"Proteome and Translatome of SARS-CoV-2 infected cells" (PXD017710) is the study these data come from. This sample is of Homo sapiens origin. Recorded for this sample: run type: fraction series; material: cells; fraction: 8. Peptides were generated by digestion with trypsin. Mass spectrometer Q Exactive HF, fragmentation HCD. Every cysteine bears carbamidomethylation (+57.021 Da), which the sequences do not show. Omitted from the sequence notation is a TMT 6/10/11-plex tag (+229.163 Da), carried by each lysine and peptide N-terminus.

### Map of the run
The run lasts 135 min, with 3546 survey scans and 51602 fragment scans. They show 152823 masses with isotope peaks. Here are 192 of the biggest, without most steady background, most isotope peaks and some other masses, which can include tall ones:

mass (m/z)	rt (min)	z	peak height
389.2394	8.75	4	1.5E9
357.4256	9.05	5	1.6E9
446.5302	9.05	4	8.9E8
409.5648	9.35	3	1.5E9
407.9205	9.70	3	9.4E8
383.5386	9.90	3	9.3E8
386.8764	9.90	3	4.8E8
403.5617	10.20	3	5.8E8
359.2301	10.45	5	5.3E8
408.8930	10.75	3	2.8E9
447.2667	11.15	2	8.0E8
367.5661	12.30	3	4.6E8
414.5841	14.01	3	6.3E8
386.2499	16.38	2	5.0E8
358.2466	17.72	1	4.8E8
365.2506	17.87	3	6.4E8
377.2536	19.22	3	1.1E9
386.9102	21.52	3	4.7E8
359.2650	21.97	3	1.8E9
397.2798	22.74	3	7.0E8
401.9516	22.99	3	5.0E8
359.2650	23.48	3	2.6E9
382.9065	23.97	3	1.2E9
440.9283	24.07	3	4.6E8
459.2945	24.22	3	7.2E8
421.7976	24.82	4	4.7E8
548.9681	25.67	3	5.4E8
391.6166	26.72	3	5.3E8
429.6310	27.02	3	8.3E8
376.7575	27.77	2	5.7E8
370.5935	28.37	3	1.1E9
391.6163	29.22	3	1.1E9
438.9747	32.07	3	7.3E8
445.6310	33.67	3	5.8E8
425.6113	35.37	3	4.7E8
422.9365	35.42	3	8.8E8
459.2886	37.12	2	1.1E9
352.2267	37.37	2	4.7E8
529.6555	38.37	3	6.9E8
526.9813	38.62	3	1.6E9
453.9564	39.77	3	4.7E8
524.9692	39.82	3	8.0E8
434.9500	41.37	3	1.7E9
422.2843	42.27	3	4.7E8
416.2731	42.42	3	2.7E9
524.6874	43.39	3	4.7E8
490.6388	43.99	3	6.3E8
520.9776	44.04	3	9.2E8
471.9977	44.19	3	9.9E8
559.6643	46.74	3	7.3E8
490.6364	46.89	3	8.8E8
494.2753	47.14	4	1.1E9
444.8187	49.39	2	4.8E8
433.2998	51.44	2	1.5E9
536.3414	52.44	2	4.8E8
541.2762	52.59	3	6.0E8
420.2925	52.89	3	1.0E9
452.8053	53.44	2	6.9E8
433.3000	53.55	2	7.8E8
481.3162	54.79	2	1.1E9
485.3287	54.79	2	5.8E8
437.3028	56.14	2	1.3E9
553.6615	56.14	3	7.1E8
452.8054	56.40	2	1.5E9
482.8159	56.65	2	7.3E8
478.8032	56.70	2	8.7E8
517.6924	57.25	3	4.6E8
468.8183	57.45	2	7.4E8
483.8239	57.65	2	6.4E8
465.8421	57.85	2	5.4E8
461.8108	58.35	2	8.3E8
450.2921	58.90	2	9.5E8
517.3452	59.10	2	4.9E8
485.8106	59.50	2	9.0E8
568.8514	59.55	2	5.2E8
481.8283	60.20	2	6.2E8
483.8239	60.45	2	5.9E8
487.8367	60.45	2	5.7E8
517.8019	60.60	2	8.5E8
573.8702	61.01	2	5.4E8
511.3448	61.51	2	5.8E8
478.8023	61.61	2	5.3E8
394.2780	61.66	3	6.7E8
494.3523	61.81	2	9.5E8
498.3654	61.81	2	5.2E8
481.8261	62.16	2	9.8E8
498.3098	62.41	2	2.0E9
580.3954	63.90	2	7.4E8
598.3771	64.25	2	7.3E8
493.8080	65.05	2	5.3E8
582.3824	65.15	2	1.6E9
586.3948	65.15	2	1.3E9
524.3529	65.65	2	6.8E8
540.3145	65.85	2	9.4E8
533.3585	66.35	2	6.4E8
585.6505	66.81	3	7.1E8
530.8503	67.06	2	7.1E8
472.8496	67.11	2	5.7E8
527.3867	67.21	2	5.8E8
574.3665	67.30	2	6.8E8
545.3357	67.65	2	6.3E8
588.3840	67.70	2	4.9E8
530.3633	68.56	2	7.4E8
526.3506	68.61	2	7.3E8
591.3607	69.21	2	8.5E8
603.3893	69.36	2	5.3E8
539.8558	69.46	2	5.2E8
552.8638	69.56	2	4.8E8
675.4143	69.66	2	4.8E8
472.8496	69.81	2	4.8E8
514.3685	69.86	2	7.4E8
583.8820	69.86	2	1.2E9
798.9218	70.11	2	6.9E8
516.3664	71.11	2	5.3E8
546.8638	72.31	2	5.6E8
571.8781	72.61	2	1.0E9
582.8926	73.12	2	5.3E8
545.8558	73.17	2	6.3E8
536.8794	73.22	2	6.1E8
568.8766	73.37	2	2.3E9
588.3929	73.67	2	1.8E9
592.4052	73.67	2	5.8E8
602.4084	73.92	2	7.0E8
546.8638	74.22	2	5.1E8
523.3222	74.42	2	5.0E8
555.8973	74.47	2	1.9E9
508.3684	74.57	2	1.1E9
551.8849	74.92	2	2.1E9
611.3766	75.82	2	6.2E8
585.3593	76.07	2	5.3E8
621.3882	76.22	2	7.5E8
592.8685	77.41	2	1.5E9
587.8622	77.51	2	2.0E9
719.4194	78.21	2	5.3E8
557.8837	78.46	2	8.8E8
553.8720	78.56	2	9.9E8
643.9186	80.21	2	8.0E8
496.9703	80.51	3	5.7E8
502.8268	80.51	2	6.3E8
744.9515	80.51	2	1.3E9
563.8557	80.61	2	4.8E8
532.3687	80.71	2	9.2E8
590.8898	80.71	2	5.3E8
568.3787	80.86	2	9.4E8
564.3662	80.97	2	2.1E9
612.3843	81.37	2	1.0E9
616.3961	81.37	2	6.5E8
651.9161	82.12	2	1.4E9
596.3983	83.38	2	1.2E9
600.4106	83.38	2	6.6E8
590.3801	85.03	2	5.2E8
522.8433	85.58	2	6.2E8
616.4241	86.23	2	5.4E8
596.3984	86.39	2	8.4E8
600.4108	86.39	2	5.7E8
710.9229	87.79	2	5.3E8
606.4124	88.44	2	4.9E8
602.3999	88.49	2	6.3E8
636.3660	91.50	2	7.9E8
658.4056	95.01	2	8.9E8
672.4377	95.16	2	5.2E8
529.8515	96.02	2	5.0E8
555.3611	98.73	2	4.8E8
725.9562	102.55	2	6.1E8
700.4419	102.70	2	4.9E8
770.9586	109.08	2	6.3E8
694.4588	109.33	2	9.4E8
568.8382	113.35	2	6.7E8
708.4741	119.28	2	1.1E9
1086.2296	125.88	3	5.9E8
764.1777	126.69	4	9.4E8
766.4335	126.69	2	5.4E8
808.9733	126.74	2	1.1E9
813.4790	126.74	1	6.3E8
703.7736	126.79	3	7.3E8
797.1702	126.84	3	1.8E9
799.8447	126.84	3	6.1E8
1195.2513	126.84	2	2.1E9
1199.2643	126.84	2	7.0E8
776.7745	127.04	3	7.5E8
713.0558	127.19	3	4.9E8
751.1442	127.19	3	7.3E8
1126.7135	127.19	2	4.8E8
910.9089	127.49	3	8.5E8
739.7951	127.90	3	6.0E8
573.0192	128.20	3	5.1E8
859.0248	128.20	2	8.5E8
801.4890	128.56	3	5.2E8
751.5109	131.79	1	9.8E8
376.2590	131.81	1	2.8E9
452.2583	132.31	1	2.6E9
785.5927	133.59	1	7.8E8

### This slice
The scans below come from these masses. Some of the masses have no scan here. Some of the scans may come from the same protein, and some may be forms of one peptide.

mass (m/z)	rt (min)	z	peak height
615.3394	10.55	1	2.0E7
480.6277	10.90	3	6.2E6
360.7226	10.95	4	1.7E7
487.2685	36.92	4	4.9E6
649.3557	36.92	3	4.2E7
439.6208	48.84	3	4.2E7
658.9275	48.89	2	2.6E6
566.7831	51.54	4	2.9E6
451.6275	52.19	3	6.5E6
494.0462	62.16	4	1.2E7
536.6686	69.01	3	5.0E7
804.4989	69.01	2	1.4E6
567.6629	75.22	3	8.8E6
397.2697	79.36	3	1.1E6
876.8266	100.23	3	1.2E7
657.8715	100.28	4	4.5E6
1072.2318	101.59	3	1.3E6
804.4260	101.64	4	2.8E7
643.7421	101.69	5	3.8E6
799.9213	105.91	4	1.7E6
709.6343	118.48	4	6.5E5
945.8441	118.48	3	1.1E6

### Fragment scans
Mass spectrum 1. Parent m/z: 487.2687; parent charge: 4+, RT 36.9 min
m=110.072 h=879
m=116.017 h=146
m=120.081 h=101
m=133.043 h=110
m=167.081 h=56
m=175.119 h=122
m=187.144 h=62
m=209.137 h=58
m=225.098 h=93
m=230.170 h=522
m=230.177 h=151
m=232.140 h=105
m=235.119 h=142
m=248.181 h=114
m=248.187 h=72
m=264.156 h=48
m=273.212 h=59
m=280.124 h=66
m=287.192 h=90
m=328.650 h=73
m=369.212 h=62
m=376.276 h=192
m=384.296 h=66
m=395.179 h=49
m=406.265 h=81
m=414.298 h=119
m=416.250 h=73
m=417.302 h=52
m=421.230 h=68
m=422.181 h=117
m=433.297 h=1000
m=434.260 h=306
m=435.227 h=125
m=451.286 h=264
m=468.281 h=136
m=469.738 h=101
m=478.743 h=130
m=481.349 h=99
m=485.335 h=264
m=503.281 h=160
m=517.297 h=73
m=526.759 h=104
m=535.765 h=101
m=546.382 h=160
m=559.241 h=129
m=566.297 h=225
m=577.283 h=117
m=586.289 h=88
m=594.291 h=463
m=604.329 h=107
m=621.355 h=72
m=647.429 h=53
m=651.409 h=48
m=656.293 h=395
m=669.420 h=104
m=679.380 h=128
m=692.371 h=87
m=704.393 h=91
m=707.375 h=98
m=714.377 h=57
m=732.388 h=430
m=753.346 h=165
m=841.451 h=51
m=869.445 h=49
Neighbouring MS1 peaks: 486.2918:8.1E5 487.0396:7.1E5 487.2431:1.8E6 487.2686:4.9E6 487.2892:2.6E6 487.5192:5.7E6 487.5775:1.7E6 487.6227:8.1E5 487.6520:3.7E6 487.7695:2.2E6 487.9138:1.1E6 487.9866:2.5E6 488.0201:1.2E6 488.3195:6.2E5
Annotation:
| m/z | ion |
|---|---|
| 110.07 | Imm-H |
| 230.17 | cleaved tag |
| 376.28 | y1 |
| 416.25 | b1 |
| 433.30 | y2 |
| 435.23 | b5^2+ |
| 469.74 | b6-H2O^2+ |
| 478.74 | b6^2+ |
| 517.30 | b2 |
| 526.76 | b7-H2O^2+ |
| 535.77 | b7^2+ |
| 546.38 | y3 |
| 577.28 | b8-H2O^2+ |
| 586.29 | b8^2+ |
| 604.33 | b3 |
| 647.43 | y4 |
| 704.39 | a4 |
| 714.38 | b4-H2O |
| 732.39 | b4 |
| 841.45 | a5 |
| 869.45 | b5 |
Peptide candidates:
  WTSQHSNTQTLGK (confidence 0.99)
Further peaks fit a co-eluting peptide: GFCLPPHCSR (3+), giving y1 175.12, y3 422.18, b2 434.26, y4 559.24, b3 594.29, y5 656.29, b4 707.38, y6 753.35

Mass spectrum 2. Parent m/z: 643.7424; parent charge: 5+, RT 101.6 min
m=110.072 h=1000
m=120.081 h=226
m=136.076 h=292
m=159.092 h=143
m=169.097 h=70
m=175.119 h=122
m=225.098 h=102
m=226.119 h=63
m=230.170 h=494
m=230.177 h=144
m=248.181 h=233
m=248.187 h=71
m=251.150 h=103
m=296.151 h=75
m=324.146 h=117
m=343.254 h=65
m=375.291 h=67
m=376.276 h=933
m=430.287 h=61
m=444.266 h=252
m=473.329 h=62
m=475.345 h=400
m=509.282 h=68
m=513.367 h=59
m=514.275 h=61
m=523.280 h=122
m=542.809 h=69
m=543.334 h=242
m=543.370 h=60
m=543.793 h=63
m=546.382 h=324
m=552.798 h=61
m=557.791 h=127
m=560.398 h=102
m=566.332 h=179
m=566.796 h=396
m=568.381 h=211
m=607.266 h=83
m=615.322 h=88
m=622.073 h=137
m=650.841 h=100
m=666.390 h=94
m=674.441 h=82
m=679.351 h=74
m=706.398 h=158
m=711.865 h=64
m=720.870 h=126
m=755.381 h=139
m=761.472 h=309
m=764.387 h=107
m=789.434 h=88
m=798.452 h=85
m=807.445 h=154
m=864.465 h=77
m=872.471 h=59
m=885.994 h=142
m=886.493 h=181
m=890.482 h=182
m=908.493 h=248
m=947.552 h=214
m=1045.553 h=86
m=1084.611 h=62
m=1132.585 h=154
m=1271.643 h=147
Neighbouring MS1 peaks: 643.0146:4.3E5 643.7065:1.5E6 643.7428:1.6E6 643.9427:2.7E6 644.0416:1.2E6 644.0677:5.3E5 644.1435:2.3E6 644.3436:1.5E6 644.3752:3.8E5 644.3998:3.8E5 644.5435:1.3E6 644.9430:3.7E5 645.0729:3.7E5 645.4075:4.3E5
Annotation:
| m/z | ion |
|---|---|
| 110.07 | Imm-H |
| 136.08 | Imm-Y |
| 159.09 | Imm-W |
| 169.10 | int PA |
| 225.10 | int HS |
| 226.12 | int PAG |
| 230.17 | cleaved tag |
| 251.15 | int LH |
| 296.15 | int HW-CO |
| 324.15 | int HW |
| 376.28 | y1 |
| 444.27 | b2 |
| 475.35 | y2 |
| 514.28 | b7-H2O^2+ |
| 523.28 | b7^2+ |
| 542.81 | y7^2+ |
| 543.33 | b3 |
| 546.38 | y3 |
| 557.79 | b8-H2O^2+ |
| 566.80 | b8^2+ |
| 615.32 | b9^2+ |
| 650.84 | b10^2+ |
| 674.44 | y4 |
| 679.35 | b11^2+ |
| 706.40 | b4 |
| 720.87 | b12-H2O^2+ |
| 761.47 | y5 |
| 764.39 | b13-H2O^2+ |
| 789.43 | b5-H2O |
| 807.45 | b5 |
| 890.48 | b6-H2O |
| 908.49 | b6 |
| 947.55 | y6 |
| 1045.55 | b7 |
| 1084.61 | y7 |
| 1132.59 | b8 |
Peptide candidates:
  VDVYTTHSPAGTSVQNMLHWSQAVK (confidence 0.99)

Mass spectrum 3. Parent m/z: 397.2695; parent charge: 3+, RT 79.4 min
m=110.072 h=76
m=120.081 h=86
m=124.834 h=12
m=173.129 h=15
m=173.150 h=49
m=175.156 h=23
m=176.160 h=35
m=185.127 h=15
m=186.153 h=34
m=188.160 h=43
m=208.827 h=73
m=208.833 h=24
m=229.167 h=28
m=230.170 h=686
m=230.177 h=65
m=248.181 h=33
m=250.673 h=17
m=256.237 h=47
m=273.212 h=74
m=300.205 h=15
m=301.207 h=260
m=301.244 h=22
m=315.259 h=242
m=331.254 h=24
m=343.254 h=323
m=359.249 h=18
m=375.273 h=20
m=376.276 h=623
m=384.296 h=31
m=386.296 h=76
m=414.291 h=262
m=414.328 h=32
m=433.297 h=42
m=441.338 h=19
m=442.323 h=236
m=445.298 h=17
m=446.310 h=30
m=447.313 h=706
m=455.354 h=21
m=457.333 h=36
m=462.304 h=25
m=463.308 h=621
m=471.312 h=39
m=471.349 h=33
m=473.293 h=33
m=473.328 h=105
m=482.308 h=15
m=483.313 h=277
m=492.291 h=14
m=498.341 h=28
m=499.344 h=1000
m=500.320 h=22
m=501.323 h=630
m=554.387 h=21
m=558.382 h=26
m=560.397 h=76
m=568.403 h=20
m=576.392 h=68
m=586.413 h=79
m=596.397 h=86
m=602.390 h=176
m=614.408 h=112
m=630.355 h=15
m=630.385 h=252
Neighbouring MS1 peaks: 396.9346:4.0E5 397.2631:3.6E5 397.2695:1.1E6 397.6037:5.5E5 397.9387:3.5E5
Annotation:
| m/z | ion |
|---|---|
| 230.17 | cleaved tag |
| 273.21 | a1 |
| 301.21 | b1 |
| 359.25 | y1-NH3 |
| 376.28 | y1 |
| 386.30 | a2 |
| 414.29 | b2 |
| 445.30 | y6^2+ |
| 463.31 | y2 |
| 473.33 | a3 |
| 483.31 | b3-H2O |
| 501.32 | b3 |
| 558.38 | y3-H2O |
| 576.39 | y3 |
| 586.41 | a4 |
| 596.40 | b4-H2O |
| 614.41 | b4 |
Peptide candidates:
  AISLLSK (confidence 0.85)
  ALSLISK (confidence 0.05)
  ALSLLSK (confidence 0.05)

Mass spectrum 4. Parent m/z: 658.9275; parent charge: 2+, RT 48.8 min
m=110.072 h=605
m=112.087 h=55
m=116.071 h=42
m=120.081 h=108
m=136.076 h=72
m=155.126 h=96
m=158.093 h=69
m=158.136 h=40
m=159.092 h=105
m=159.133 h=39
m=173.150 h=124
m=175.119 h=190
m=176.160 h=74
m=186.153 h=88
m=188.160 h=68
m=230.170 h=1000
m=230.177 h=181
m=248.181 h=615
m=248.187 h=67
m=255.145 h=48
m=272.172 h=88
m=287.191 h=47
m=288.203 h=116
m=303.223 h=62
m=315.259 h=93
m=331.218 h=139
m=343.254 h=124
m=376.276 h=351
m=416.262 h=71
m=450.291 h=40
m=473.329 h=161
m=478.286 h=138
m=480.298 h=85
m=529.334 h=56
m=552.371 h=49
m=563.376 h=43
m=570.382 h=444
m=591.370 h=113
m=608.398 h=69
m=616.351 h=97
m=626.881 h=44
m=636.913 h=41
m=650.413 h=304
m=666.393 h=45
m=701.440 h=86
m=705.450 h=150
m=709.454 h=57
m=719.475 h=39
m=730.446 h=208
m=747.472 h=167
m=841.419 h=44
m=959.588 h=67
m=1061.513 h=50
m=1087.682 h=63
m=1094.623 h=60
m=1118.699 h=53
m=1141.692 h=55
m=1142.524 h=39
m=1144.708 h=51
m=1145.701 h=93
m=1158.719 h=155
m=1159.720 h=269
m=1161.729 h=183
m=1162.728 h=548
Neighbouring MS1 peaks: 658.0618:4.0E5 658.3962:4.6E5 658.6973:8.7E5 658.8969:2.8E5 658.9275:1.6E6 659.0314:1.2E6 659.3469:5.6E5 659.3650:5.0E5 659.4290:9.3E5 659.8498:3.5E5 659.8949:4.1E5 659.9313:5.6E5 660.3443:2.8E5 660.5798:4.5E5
Annotation:
| m/z | ion |
|---|---|
| 112.09 | Imm-R-NH3 |
| 120.08 | Imm-F |
| 230.17 | cleaved tag |
| 303.22 | a1 |
| 331.22 | b1 |
| 376.28 | y1 |
| 450.29 | a2 |
| 473.33 | y2 |
| 478.29 | b2 |
| 552.37 | y3-H2O |
| 563.38 | a3 |
| 570.38 | y3 |
| 591.37 | b3 |
| 650.41 | prec-NH3^2+ |
| 709.45 | y4-NH3 |
| 719.48 | a4 |
| 730.45 | b4-NH3 |
| 747.47 | b4 |
Peptide candidates:
  TFLRPPK (confidence 0.98)

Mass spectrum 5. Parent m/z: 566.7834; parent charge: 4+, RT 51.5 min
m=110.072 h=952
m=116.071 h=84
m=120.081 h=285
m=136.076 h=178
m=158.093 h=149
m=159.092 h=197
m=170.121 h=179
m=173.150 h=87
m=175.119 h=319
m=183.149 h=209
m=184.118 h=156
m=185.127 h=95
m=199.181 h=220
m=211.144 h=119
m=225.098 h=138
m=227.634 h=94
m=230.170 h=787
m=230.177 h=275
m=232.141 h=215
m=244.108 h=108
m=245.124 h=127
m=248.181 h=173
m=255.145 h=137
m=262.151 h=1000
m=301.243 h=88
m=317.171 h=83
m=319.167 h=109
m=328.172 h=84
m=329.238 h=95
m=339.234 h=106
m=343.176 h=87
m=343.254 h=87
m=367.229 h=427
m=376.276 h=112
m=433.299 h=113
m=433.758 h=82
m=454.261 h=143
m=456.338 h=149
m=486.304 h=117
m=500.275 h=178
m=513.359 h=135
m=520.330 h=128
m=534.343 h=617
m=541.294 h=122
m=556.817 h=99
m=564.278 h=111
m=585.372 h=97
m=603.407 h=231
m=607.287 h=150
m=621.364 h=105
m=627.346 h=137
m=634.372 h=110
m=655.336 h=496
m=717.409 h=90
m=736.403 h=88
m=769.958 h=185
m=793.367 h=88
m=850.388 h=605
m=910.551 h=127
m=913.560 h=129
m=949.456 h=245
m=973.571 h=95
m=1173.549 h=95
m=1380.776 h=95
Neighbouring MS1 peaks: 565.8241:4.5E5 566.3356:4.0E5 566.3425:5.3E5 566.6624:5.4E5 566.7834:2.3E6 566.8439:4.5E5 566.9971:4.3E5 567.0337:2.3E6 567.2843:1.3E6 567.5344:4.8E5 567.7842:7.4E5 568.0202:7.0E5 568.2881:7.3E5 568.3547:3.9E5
Annotation:
| m/z | ion |
|---|---|
| 110.07 | Imm-H |
| 158.09 | y1-NH3 |
| 159.09 | Imm-W |
| 175.12 | y1 |
| 183.15 | int PL-CO |
| 184.12 | b1^2+ |
| 211.14 | int PL |
| 225.10 | int SH |
| 227.63 | b2^2+ |
| 230.17 | cleaved tag |
| 244.11 | int GW |
| 245.12 | y2-NH3 |
| 262.15 | y2 |
| 319.17 | b4-H2O^2+ |
| 328.17 | b4^2+ |
| 339.23 | a1 |
| 343.18 | int VGW |
| 367.23 | b1 |
| 454.26 | b2 |
| 541.29 | b3 |
| 564.28 | int PLESH |
| 607.29 | y5 |
| 627.35 | a4 |
| 655.34 | b4 |
| 793.37 | y6 |
| 850.39 | y7 |
| 949.46 | y8 |
| 1173.55 | y10 |
Peptide candidates:
  HSSNPPLESHVGWVMDSR (confidence 0.99)

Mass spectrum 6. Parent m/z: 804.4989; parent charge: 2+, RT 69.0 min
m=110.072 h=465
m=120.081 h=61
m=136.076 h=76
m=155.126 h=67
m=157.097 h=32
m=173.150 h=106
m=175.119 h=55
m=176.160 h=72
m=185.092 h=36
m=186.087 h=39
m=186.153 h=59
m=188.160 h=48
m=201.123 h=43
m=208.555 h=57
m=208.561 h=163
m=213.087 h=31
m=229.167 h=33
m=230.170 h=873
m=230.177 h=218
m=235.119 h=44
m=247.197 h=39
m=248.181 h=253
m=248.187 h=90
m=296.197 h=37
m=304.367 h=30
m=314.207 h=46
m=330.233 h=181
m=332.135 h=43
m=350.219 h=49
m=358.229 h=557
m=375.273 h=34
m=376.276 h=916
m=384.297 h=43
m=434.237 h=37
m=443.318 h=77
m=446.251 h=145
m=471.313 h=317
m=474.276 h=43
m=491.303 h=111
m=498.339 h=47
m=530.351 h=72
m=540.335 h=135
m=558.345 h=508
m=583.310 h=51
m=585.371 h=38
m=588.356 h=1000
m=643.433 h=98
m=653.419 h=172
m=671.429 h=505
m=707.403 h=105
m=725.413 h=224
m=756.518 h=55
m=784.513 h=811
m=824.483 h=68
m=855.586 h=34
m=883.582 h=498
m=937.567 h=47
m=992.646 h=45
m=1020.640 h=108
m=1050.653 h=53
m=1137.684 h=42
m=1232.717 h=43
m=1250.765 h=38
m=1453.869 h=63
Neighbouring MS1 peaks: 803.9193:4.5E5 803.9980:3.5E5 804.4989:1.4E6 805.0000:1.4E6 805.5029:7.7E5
Annotation:
| m/z | ion |
|---|---|
| 110.07 | Imm-H |
| 185.09 | int PD-CO |
| 201.12 | int LS |
| 213.09 | int PD |
| 230.17 | cleaved tag |
| 235.12 | int HP |
| 296.20 | int LSI-H2O |
| 314.21 | int LSI |
| 330.23 | a1 |
| 350.22 | int LVH |
| 358.23 | b1 |
| 376.28 | y1 |
| 443.32 | a2 |
| 471.31 | b2 |
| 474.28 | y2-NH3 |
| 491.30 | y2 |
| 530.35 | a3 |
| 540.34 | b3-H2O |
| 558.35 | b3 |
| 588.36 | y3 |
| 643.43 | a4 |
| 653.42 | b4-H2O |
| 671.43 | b4 |
| 707.40 | y4-H2O |
| 725.41 | y4 |
| 756.52 | a5 |
| 784.51 | b5 |
| 824.48 | y5 |
| 855.59 | a6 |
| 883.58 | b6 |
| 937.57 | y6 |
| 992.65 | a7 |
| 1020.64 | b7 |
| 1050.65 | y7 |
| 1137.68 | y8 |
| 1232.72 | b9 |
| 1250.77 | y9 |
Peptide candidates:
  QLSILVHPDK (confidence 0.99)

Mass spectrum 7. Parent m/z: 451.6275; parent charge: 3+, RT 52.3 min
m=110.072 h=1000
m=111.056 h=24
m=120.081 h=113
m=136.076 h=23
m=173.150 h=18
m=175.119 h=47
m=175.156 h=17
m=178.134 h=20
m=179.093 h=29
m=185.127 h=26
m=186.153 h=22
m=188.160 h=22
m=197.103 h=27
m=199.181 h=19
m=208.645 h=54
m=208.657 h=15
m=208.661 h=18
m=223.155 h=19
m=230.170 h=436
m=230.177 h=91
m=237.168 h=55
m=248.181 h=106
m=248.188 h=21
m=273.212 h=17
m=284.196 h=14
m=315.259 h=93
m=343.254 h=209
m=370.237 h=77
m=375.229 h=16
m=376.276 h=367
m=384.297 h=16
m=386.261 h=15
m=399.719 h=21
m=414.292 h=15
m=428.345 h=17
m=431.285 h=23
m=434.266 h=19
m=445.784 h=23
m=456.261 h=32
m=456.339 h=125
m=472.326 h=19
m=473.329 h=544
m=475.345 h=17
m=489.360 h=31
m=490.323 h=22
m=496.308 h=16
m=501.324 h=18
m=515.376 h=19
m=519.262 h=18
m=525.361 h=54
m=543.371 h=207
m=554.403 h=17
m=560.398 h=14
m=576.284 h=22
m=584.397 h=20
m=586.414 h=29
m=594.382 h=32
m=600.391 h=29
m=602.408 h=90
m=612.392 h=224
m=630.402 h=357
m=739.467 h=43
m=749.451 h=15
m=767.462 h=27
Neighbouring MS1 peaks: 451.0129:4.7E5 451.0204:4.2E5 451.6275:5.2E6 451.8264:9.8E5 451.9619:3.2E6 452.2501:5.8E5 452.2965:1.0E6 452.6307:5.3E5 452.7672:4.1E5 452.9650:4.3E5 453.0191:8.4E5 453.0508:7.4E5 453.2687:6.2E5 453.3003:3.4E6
Annotation:
| m/z | ion |
|---|---|
| 110.07 | Imm-H |
| 230.17 | cleaved tag |
| 237.17 | y2^2+ |
| 315.26 | a1 |
| 343.25 | b1 |
| 375.23 | b5-H2O^2+ |
| 376.28 | y1 |
| 428.35 | a2 |
| 456.34 | b2 |
| 473.33 | y2 |
| 515.38 | a3 |
| 525.36 | b3-H2O |
| 543.37 | b3 |
| 586.41 | y3 |
| 602.41 | a4 |
| 612.39 | b4-H2O |
| 630.40 | b4 |
| 739.47 | a5 |
| 749.45 | b5-H2O |
| 767.46 | b5 |
Peptide candidates:
  IISSHLPK (confidence 0.90)

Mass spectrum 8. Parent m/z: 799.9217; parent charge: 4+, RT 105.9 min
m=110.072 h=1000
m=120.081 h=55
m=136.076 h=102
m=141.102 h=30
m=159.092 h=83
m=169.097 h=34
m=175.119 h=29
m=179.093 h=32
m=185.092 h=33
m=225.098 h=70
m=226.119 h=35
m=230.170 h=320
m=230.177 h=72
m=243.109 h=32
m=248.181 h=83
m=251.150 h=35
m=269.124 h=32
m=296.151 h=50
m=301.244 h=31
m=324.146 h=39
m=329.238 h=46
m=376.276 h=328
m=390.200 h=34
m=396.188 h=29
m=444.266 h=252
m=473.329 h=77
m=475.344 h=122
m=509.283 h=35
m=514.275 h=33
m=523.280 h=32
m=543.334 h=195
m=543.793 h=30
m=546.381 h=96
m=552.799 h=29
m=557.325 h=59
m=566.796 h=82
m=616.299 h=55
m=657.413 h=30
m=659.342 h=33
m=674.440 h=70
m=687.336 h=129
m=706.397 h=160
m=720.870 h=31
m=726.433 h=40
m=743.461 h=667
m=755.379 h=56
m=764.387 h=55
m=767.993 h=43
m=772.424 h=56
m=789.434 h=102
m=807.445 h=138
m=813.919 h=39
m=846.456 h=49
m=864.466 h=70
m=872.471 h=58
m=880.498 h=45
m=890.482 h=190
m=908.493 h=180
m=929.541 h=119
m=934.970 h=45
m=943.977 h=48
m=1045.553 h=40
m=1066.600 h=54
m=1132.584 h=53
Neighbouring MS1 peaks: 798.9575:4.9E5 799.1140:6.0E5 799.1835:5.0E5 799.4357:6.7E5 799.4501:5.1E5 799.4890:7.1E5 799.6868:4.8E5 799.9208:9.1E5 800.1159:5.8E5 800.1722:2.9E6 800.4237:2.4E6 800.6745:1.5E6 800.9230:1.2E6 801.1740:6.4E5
Relative to scan 2, this peptide measures about 18.02 Da lighter. Recurring here: scan 2's b7, b7^2+, b8, b8^2+, y1, y2, y3 and y4. Shifted by that mass: that scan's y5 to 743.46, y6 to 929.54, y7 to 1066.60.
Annotation:
| m/z | ion |
|---|---|
| 110.07 | Imm-H |
| 136.08 | Imm-Y |
| 141.10 | int PA-CO |
| 159.09 | Imm-W |
| 169.10 | int PA |
| 185.09 | int SP |
| 225.10 | int HS |
| 226.12 | int PAG |
| 230.17 | cleaved tag |
| 243.11 | int QN |
| 251.15 | int LH |
| 269.12 | int S[-18.0106]QA |
| 296.15 | int HW-CO |
| 301.24 | a1 |
| 324.15 | int HW |
| 329.24 | b1 |
| 376.28 | y1 |
| 444.27 | b2 |
| 475.34 | y2 |
| 514.28 | b7-H2O^2+ |
| 523.28 | b7^2+ |
| 543.33 | b3 |
| 546.38 | y3 |
| 566.80 | b8^2+ |
| 657.41 | y4-NH3 |
| 674.44 | y4 |
| 706.40 | b4 |
| 720.87 | b12-H2O^2+ |
| 726.43 | y5-NH3 |
| 743.46 | y5 |
| 764.39 | b13-H2O^2+ |
| 789.43 | b5-H2O |
| 807.45 | b5 |
| 813.92 | b14-H2O^2+ |
| 880.50 | a6 |
| 890.48 | b6-H2O |
| 908.49 | b6 |
| 929.54 | y6 |
| 934.97 | b16-H2O^2+ |
| 943.98 | b16^2+ |
| 1045.55 | b7 |
| 1066.60 | y7 |
| 1132.58 | b8 |
Peptide candidates:
  VDVYTTHSPAGTSVQNMLHWS[-18.0106]QAVK (confidence 0.90)

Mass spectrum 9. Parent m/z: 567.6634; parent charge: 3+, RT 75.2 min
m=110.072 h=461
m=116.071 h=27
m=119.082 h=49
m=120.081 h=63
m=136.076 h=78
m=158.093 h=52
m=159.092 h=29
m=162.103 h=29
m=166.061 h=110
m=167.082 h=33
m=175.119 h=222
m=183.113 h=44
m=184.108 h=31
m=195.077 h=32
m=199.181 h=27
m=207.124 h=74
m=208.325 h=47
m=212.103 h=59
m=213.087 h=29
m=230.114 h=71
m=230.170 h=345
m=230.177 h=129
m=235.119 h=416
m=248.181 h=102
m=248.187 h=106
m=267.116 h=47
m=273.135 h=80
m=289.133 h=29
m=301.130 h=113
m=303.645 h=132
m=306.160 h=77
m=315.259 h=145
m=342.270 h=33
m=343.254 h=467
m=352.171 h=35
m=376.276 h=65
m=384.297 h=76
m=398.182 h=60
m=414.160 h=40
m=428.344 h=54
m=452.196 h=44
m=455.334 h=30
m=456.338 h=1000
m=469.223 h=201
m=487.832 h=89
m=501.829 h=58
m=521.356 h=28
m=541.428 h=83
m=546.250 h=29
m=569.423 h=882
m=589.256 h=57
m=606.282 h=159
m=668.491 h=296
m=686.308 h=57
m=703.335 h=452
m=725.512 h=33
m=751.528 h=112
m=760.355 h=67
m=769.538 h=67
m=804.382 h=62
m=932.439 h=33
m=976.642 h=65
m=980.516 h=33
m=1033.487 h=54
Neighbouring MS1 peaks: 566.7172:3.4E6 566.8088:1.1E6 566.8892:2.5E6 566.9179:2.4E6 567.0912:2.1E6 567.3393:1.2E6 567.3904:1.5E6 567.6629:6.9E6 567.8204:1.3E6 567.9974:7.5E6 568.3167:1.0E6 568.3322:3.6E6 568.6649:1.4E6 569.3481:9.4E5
Annotation:
| m/z | ion |
|---|---|
| 110.07 | Imm-H |
| 136.08 | Imm-Y |
| 158.09 | y1-NH3 |
| 175.12 | y1 |
| 207.12 | int PH-CO |
| 212.10 | int TQ-H2O |
| 230.11 | int TQ |
| 230.17 | cleaved tag |
| 235.12 | int PH |
| 273.14 | int HY-CO |
| 289.13 | y2-NH3 |
| 301.13 | int HY |
| 303.65 | y4^2+ |
| 306.16 | y2 |
| 315.26 | a1 |
| 343.25 | b1 |
| 352.17 | y5^2+ |
| 398.18 | int PHY |
| 428.34 | a2 |
| 452.20 | y3-NH3 |
| 456.34 | b2 |
| 469.22 | y3 |
| 541.43 | a3 |
| 569.42 | b3 |
| 589.26 | y4-NH3 |
| 606.28 | y4 |
| 668.49 | b4 |
| 686.31 | y5-NH3 |
| 703.34 | y5 |
| 751.53 | b5-H2O |
| 769.54 | b5 |
| 804.38 | y6 |
| 932.44 | y7 |
| 1033.49 | y8 |
Peptide candidates:
  ILIVTQTPHYMR (confidence 0.99)

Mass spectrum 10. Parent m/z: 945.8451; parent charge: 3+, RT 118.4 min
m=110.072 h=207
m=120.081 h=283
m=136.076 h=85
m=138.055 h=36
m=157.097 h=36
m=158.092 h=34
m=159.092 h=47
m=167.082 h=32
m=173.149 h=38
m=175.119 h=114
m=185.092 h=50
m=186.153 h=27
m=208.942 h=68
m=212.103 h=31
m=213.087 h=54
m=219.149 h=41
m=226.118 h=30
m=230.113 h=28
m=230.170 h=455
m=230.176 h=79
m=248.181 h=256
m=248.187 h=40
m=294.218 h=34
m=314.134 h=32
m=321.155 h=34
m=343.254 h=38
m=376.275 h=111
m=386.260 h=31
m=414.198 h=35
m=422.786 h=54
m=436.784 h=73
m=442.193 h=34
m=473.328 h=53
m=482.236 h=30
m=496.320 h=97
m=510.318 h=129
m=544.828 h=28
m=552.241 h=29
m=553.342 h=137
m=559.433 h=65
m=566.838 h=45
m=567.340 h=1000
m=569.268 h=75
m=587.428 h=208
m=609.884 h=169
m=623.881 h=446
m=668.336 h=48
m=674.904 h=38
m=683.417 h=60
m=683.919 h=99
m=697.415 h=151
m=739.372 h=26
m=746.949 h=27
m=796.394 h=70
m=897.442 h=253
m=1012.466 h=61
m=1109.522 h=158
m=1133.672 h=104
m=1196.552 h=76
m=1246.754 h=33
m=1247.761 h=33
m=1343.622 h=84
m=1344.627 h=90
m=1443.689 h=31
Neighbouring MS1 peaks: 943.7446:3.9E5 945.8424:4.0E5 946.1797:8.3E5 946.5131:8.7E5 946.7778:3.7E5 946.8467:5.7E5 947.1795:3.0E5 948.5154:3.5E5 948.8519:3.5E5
Annotation:
| m/z | ion |
|---|---|
| 120.08 | Imm-F |
| 136.08 | Imm-Y |
| 157.10 | int PS-CO |
| 158.09 | y1-NH3 |
| 167.08 | int PS-H2O |
| 175.12 | y1 |
| 185.09 | int PS |
| 212.10 | int TGA-H2O |
| 213.09 | int PD |
| 230.11 | int TGA |
| 230.17 | cleaved tag |
| 294.22 | b1^2+ |
| 314.13 | int PDT |
| 321.16 | y2-NH3 |
| 386.26 | b3^2+ |
| 436.78 | b4^2+ |
| 442.19 | int PDTGA |
| 482.24 | y4 |
| 510.32 | b5^2+ |
| 552.24 | y5-NH3 |
| 559.43 | a1 |
| 567.34 | b6^2+ |
| 569.27 | y5 |
| 587.43 | b1 |
| 623.88 | b7^2+ |
| 668.34 | y6 |
| 697.42 | b8^2+ |
| 739.37 | y7 |
| 746.95 | b9^2+ |
| 796.39 | y8 |
| 897.44 | y9 |
| 1012.47 | y10 |
| 1109.52 | y11 |
| 1133.67 | b6 |
| 1196.55 | y12 |
| 1246.75 | b7 |
| 1247.76 | b7 13C |
| 1343.62 | y13 |
| 1344.63 | y13 13C |
Peptide candidates:
  KPSTFNLFVFSPDTGAVSGSYR (confidence 0.99)

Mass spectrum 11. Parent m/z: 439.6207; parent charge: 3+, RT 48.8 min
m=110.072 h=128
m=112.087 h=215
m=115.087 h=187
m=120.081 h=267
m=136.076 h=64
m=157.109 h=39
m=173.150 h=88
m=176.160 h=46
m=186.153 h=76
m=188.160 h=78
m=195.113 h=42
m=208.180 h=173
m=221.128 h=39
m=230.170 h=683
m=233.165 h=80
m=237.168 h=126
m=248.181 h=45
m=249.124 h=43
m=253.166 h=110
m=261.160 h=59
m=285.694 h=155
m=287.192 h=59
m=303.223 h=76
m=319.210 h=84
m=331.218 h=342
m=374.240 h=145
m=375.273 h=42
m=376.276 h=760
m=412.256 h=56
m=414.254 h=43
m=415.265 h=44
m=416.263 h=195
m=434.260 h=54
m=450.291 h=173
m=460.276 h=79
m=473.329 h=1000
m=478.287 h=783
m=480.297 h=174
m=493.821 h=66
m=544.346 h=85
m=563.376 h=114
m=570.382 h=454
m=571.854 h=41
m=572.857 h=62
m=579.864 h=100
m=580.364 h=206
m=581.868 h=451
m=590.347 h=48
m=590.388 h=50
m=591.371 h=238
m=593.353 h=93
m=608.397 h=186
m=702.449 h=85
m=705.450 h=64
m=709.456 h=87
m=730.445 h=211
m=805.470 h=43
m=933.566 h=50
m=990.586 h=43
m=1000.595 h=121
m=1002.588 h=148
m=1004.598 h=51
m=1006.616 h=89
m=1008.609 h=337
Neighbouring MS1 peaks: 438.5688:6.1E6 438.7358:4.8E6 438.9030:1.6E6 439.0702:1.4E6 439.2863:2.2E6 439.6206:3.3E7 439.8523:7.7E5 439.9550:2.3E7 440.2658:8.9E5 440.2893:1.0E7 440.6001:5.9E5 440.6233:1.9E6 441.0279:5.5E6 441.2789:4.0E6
The same neutral mass as scan 4, at another charge and at about the same time. The peaks in common include scan 4's b1, b2, b3, y1, y2 and y3.
Annotation:
| m/z | ion |
|---|---|
| 112.09 | Imm-R-NH3 |
| 120.08 | Imm-F |
| 195.11 | int PP |
| 230.17 | cleaved tag |
| 233.17 | int FL-CO |
| 237.17 | y2^2+ |
| 261.16 | int FL |
| 285.69 | y3^2+ |
| 303.22 | a1 |
| 331.22 | b1 |
| 374.24 | b4^2+ |
| 376.28 | y1 |
| 414.25 | b5-NH3^2+ |
| 450.29 | a2 |
| 460.28 | b2-H2O |
| 473.33 | y2 |
| 478.29 | b2 |
| 493.82 | y6^2+ |
| 563.38 | a3 |
| 570.38 | y3 |
| 591.37 | b3 |
| 709.46 | y4-NH3 |
| 730.45 | b4-NH3 |
Peptide candidates:
  TFLRPPK (confidence 0.99)

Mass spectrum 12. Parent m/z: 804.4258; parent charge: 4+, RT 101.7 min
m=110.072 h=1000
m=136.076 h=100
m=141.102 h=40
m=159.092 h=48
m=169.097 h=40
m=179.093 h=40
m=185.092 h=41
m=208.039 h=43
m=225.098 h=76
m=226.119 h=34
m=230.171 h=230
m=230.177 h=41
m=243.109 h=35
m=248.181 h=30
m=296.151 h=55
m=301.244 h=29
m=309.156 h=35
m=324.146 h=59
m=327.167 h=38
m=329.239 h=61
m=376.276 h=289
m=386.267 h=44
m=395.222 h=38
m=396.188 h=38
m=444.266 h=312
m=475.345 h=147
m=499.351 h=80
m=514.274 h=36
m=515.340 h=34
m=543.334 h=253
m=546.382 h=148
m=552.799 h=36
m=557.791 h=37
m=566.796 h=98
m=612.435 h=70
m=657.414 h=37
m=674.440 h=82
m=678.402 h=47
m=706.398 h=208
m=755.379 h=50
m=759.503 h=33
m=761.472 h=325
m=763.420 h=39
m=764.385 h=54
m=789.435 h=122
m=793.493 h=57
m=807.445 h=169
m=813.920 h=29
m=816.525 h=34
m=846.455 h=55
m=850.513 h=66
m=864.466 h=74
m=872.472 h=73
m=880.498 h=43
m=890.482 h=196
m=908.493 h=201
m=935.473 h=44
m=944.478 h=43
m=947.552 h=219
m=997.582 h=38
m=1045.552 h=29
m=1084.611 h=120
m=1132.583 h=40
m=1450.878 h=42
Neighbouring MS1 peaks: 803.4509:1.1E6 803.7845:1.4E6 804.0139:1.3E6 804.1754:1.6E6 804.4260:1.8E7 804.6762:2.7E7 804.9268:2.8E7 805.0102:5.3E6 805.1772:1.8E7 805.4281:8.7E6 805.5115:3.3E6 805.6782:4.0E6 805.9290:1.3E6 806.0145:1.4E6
Same neutral mass as scan 2, in a different charge state and at about the same time. The peaks in common include scan 2's b8^2+, y1, y2, y3, y4, y5, y6 and y7.
Annotation:
| m/z | ion |
|---|---|
| 110.07 | Imm-H |
| 136.08 | Imm-Y |
| 141.10 | int PA-CO |
| 159.09 | Imm-W |
| 169.10 | int PA |
| 185.09 | int SP |
| 225.10 | int HS |
| 226.12 | int PAG |
| 230.17 | cleaved tag |
| 243.11 | int QN |
| 296.15 | int HW-CO |
| 301.24 | a1 |
| 324.15 | int HW |
| 327.17 | int PAGT |
| 329.24 | b1 |
| 376.28 | y1 |
| 444.27 | b2 |
| 475.35 | y2 |
| 514.27 | b7-H2O^2+ |
| 515.34 | a3 |
| 543.33 | b3 |
| 546.38 | y3 |
| 557.79 | b8-H2O^2+ |
| 566.80 | b8^2+ |
| 657.41 | y4-NH3 |
| 674.44 | y4 |
| 678.40 | a4 |
| 706.40 | b4 |
| 761.47 | y5 |
| 764.39 | b13-H2O^2+ |
| 789.44 | b5-H2O |
| 807.45 | b5 |
| 813.92 | b14-H2O^2+ |
| 880.50 | a6 |
| 890.48 | b6-H2O |
| 908.49 | b6 |
| 947.55 | y6 |
| 1045.55 | b7 |
| 1084.61 | y7 |
| 1132.58 | b8 |
Peptide candidates:
  VDVYTTHSPAGTSVQNMLHWSQAVK (confidence 0.99)

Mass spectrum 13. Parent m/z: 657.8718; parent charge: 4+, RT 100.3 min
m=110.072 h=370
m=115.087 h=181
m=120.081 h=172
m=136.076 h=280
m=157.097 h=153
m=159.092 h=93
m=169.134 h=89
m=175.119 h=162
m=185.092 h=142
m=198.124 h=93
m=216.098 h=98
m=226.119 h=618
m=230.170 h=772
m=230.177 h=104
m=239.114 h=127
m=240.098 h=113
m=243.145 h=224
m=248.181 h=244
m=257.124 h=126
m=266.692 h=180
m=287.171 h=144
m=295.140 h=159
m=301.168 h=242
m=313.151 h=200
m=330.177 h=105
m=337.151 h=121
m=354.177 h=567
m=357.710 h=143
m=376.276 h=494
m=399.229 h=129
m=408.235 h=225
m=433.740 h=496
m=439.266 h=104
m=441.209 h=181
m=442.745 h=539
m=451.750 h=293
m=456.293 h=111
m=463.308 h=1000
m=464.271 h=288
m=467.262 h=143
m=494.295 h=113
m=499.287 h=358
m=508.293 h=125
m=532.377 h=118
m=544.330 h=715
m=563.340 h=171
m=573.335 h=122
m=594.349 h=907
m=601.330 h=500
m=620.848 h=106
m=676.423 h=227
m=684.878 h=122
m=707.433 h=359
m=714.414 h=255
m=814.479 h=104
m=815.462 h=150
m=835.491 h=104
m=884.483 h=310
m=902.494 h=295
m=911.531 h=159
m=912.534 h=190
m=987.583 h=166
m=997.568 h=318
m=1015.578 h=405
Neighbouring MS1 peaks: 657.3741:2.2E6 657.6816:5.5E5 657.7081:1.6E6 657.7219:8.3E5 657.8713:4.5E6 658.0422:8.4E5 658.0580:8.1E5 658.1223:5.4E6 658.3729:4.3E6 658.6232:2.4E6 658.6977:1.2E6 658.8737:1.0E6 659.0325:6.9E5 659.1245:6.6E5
Annotation:
| m/z | ion |
|---|---|
| 110.07 | Imm-H |
| 120.08 | Imm-F |
| 157.10 | int PS-CO |
| 185.09 | int PS |
| 198.12 | int PQ-CO |
| 216.10 | int SQ |
| 226.12 | int PQ |
| 230.17 | cleaved tag |
| 257.12 | int QQ |
| 295.14 | int PSQ-H2O |
| 301.17 | b3^2+ |
| 313.15 | int PSQ |
| 354.18 | int PQQ |
| 357.71 | b4^2+ |
| 376.28 | y1 |
| 399.23 | b5-H2O^2+ |
| 408.24 | b5^2+ |
| 441.21 | int PSQQ |
| 442.75 | b6-H2O^2+ |
| 451.75 | b6^2+ |
| 463.31 | y2 |
| 464.27 | b2 |
| 467.26 | int LPQQ |
| 499.29 | b7-H2O^2+ |
| 508.29 | b7^2+ |
| 573.34 | a3 |
| 594.35 | y3 |
| 601.33 | b3 |
| 620.85 | b9^2+ |
| 684.88 | b10^2+ |
| 707.43 | y4 |
| 714.41 | b4 |
| 815.46 | b5 |
| 835.49 | y5 |
| 884.48 | b6-H2O |
| 902.49 | b6 |
| 987.58 | a7 |
| 997.57 | b7-H2O |
| 1015.58 | b7 |
Peptide candidates:
  FSHLTSLPQQLPSQQLMSK (confidence 0.99)

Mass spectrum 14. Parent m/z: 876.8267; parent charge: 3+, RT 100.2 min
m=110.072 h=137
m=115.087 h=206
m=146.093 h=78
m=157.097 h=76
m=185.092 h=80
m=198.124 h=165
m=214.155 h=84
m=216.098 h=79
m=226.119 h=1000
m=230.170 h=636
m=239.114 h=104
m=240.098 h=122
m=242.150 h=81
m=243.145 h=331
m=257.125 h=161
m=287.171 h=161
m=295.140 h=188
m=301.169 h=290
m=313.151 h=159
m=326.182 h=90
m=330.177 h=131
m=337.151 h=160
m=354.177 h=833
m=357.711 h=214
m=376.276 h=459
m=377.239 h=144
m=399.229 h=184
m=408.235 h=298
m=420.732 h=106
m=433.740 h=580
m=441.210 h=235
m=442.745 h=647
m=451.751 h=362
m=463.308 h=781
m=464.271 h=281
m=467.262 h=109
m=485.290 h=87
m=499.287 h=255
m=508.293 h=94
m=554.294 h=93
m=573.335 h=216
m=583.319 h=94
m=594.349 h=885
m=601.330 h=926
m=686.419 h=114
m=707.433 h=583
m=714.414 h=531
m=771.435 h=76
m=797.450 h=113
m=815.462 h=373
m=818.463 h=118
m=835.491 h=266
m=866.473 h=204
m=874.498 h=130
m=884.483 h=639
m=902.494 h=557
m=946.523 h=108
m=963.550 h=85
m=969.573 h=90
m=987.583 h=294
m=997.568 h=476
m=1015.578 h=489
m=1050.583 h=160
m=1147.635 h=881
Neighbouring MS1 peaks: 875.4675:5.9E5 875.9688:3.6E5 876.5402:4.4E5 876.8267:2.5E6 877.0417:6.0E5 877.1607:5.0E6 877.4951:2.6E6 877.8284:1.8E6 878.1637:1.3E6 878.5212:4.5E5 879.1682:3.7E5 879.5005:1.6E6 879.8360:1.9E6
The same neutral mass as scan 13, at another charge and at about the same time. Shared peaks include that scan's b6^2+, b7, b7^2+, y1, y2, y3, y4 and y5.
Annotation:
| m/z | ion |
|---|---|
| 110.07 | Imm-H |
| 157.10 | int PS-CO |
| 185.09 | int PS |
| 198.12 | int PQ-CO |
| 214.16 | int QL-CO |
| 216.10 | int SQ |
| 226.12 | int PQ |
| 230.17 | cleaved tag |
| 242.15 | int QL |
| 257.13 | int QQ |
| 295.14 | int PSQ-H2O |
| 301.17 | b3^2+ |
| 313.15 | int PSQ |
| 354.18 | int PQQ |
| 357.71 | b4^2+ |
| 376.28 | y1 |
| 377.24 | b1 |
| 399.23 | b5-H2O^2+ |
| 408.24 | b5^2+ |
| 441.21 | int PSQQ |
| 442.75 | b6-H2O^2+ |
| 451.75 | b6^2+ |
| 463.31 | y2 |
| 464.27 | b2 |
| 467.26 | int LPQQ |
| 499.29 | b7-H2O^2+ |
| 508.29 | b7^2+ |
| 554.29 | int PSQQL |
| 573.34 | a3 |
| 583.32 | b3-H2O |
| 594.35 | y3 |
| 601.33 | b3 |
| 686.42 | a4 |
| 707.43 | y4 |
| 714.41 | b4 |
| 797.45 | b5-H2O |
| 815.46 | b5 |
| 818.46 | y5-NH3 |
| 835.49 | y5 |
| 874.50 | a6 |
| 884.48 | b6-H2O |
| 902.49 | b6 |
| 946.52 | y6-NH3 |
| 963.55 | y6 |
| 987.58 | a7 |
| 997.57 | b7-H2O |
| 1015.58 | b7 |
| 1050.58 | y7 |
| 1147.64 | y8 |
Peptide candidates:
  FSHLTSLPQQLPSQQLMSK (confidence 0.99)

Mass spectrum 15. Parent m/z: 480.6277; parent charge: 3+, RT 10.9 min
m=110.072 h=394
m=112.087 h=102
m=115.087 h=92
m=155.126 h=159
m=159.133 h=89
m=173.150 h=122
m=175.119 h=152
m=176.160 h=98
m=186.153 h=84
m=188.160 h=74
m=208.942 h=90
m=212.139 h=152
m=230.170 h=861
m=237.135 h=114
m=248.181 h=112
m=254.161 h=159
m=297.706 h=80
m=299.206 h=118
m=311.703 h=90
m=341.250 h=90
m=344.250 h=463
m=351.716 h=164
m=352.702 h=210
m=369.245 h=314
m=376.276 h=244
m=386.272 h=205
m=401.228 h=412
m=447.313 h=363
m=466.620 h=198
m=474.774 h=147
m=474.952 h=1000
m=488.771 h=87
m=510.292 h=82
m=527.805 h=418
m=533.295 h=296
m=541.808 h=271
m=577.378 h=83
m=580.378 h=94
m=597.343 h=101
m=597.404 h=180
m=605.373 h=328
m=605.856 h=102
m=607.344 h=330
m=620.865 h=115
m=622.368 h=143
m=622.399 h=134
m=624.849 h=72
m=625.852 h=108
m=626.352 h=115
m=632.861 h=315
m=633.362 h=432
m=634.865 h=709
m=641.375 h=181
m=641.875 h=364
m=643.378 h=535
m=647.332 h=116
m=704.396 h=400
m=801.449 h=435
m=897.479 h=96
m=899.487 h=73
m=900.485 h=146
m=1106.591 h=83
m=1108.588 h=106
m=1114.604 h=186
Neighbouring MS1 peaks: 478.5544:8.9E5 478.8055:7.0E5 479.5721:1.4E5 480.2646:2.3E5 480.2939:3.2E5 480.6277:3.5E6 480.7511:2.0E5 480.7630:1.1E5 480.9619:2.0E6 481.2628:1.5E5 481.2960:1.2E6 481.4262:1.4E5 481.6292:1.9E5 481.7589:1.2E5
Annotation:
| m/z | ion |
|---|---|
| 112.09 | Imm-R-NH3 |
| 230.17 | cleaved tag |
| 311.70 | b3-NH3^2+ |
| 352.70 | y4^2+ |
| 376.28 | y1 |
| 386.27 | b1 |
| 401.23 | y5^2+ |
| 447.31 | y2 |
| 474.95 | prec-NH3^3+ |
| 488.77 | b6-NH3^2+ |
| 527.81 | y7^2+ |
| 607.34 | y3 |
| 622.40 | b3-NH3 |
| 704.40 | y4 |
| 801.45 | y5 |
Peptide candidates:
  RPRPPCAK (confidence 0.99)

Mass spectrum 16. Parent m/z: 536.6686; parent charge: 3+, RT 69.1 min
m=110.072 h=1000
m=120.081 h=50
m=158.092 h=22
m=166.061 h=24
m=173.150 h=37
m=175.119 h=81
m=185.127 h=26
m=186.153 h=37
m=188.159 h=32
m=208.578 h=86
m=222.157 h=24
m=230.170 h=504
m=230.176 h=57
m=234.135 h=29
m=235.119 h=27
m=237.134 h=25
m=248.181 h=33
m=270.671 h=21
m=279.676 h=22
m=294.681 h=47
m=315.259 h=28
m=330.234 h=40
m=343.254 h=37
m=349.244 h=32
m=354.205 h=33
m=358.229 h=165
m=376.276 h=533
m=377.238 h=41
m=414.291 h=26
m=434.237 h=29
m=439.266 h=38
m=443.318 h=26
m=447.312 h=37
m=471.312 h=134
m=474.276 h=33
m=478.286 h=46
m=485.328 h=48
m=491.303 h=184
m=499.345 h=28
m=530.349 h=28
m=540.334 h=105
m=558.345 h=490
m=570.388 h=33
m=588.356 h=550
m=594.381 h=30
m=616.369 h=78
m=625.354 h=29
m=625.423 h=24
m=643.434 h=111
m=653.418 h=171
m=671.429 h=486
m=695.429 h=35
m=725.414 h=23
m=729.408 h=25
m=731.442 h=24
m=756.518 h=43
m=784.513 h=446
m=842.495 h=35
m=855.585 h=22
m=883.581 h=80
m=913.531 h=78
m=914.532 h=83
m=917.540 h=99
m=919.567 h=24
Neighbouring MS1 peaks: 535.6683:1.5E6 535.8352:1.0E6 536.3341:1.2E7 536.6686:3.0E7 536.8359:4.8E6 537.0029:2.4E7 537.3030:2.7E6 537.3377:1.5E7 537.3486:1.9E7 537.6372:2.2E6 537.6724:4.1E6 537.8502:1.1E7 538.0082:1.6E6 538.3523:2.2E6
The same neutral mass as scan 6, in a different charge state and at about the same time. Recurring here: that scan's b3, b4, b5, b6, y1, y2, y3 and y4.
Annotation:
| m/z | ion |
|---|---|
| 110.07 | Imm-H |
| 230.17 | cleaved tag |
| 235.12 | int HP |
| 237.13 | int VH |
| 294.68 | y3^2+ |
| 330.23 | a1 |
| 354.21 | y4-H2O^2+ |
| 358.23 | b1 |
| 376.28 | y1 |
| 443.32 | a2 |
| 471.31 | b2 |
| 474.28 | y2-NH3 |
| 491.30 | y2 |
| 530.35 | a3 |
| 540.33 | b3-H2O |
| 558.35 | b3 |
| 588.36 | y3 |
| 643.43 | a4 |
| 653.42 | b4-H2O |
| 671.43 | b4 |
| 725.41 | y4 |
| 756.52 | a5 |
| 784.51 | b5 |
| 855.59 | a6 |
| 883.58 | b6 |
Peptide candidates:
  QLSILVHPDK (confidence 0.99)

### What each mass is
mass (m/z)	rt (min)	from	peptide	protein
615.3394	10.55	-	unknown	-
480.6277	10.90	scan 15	RPRPPCAK	LARP1
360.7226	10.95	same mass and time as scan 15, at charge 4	RPRPPCAK	LARP1
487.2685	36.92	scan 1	WTSQHSNTQTLGK	LARP1
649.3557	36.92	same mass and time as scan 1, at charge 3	WTSQHSNTQTLGK	LARP1
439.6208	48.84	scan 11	TFLRPPK	DNAJC8
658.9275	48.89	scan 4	TFLRPPK	DNAJC8
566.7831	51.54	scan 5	HSSNPPLESHVGWVMDSR	LARP1
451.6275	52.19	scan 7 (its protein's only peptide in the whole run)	IISSHLPK	SLC6A20 (rests on one peptide)
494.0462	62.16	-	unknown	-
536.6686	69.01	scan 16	QLSILVHPDK	DNAJC8
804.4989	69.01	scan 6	QLSILVHPDK	DNAJC8
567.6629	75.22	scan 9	ILIVTQTPHYMR	LARP1
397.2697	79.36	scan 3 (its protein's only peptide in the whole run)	AISLLSK	ARMT1 (or a close relative) (rests on one peptide)
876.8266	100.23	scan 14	FSHLTSLPQQLPSQQLMSK	LARP1
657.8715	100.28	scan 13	FSHLTSLPQQLPSQQLMSK	LARP1
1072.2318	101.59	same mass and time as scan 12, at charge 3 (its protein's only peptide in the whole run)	VDVYTTHSPAGTSVQNMLHWSQAVK	LIPA (rests on one peptide)
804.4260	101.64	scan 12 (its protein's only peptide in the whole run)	VDVYTTHSPAGTSVQNMLHWSQAVK	LIPA (rests on one peptide)
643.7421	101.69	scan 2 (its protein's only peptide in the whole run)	VDVYTTHSPAGTSVQNMLHWSQAVK	LIPA (rests on one peptide)
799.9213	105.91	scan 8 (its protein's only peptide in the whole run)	VDVYTTHSPAGTSVQNMLHWS[-18.0106]QAVK	LIPA (rests on one peptide)
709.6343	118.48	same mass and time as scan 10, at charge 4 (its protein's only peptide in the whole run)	KPSTFNLFVFSPDTGAVSGSYR	IDUA (rests on one peptide)
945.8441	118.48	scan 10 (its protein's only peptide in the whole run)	KPSTFNLFVFSPDTGAVSGSYR	IDUA (rests on one peptide)

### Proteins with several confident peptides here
- Scans 1, 5, 9, 13, 14 and 15: 5 peptides of La-related protein 1 (LARP1, Q6PKG0). These scans cover residues 55-62, 579-597, 643-654, 822-839 and 1084-1096 of its 1096 residues.
- Scans 4, 6, 11 and 16: 2 peptides of DnaJ homolog subfamily C member 8 (DNAJC8, O75937). These scans cover residues 79-88 and 240-246 of its 253 residues.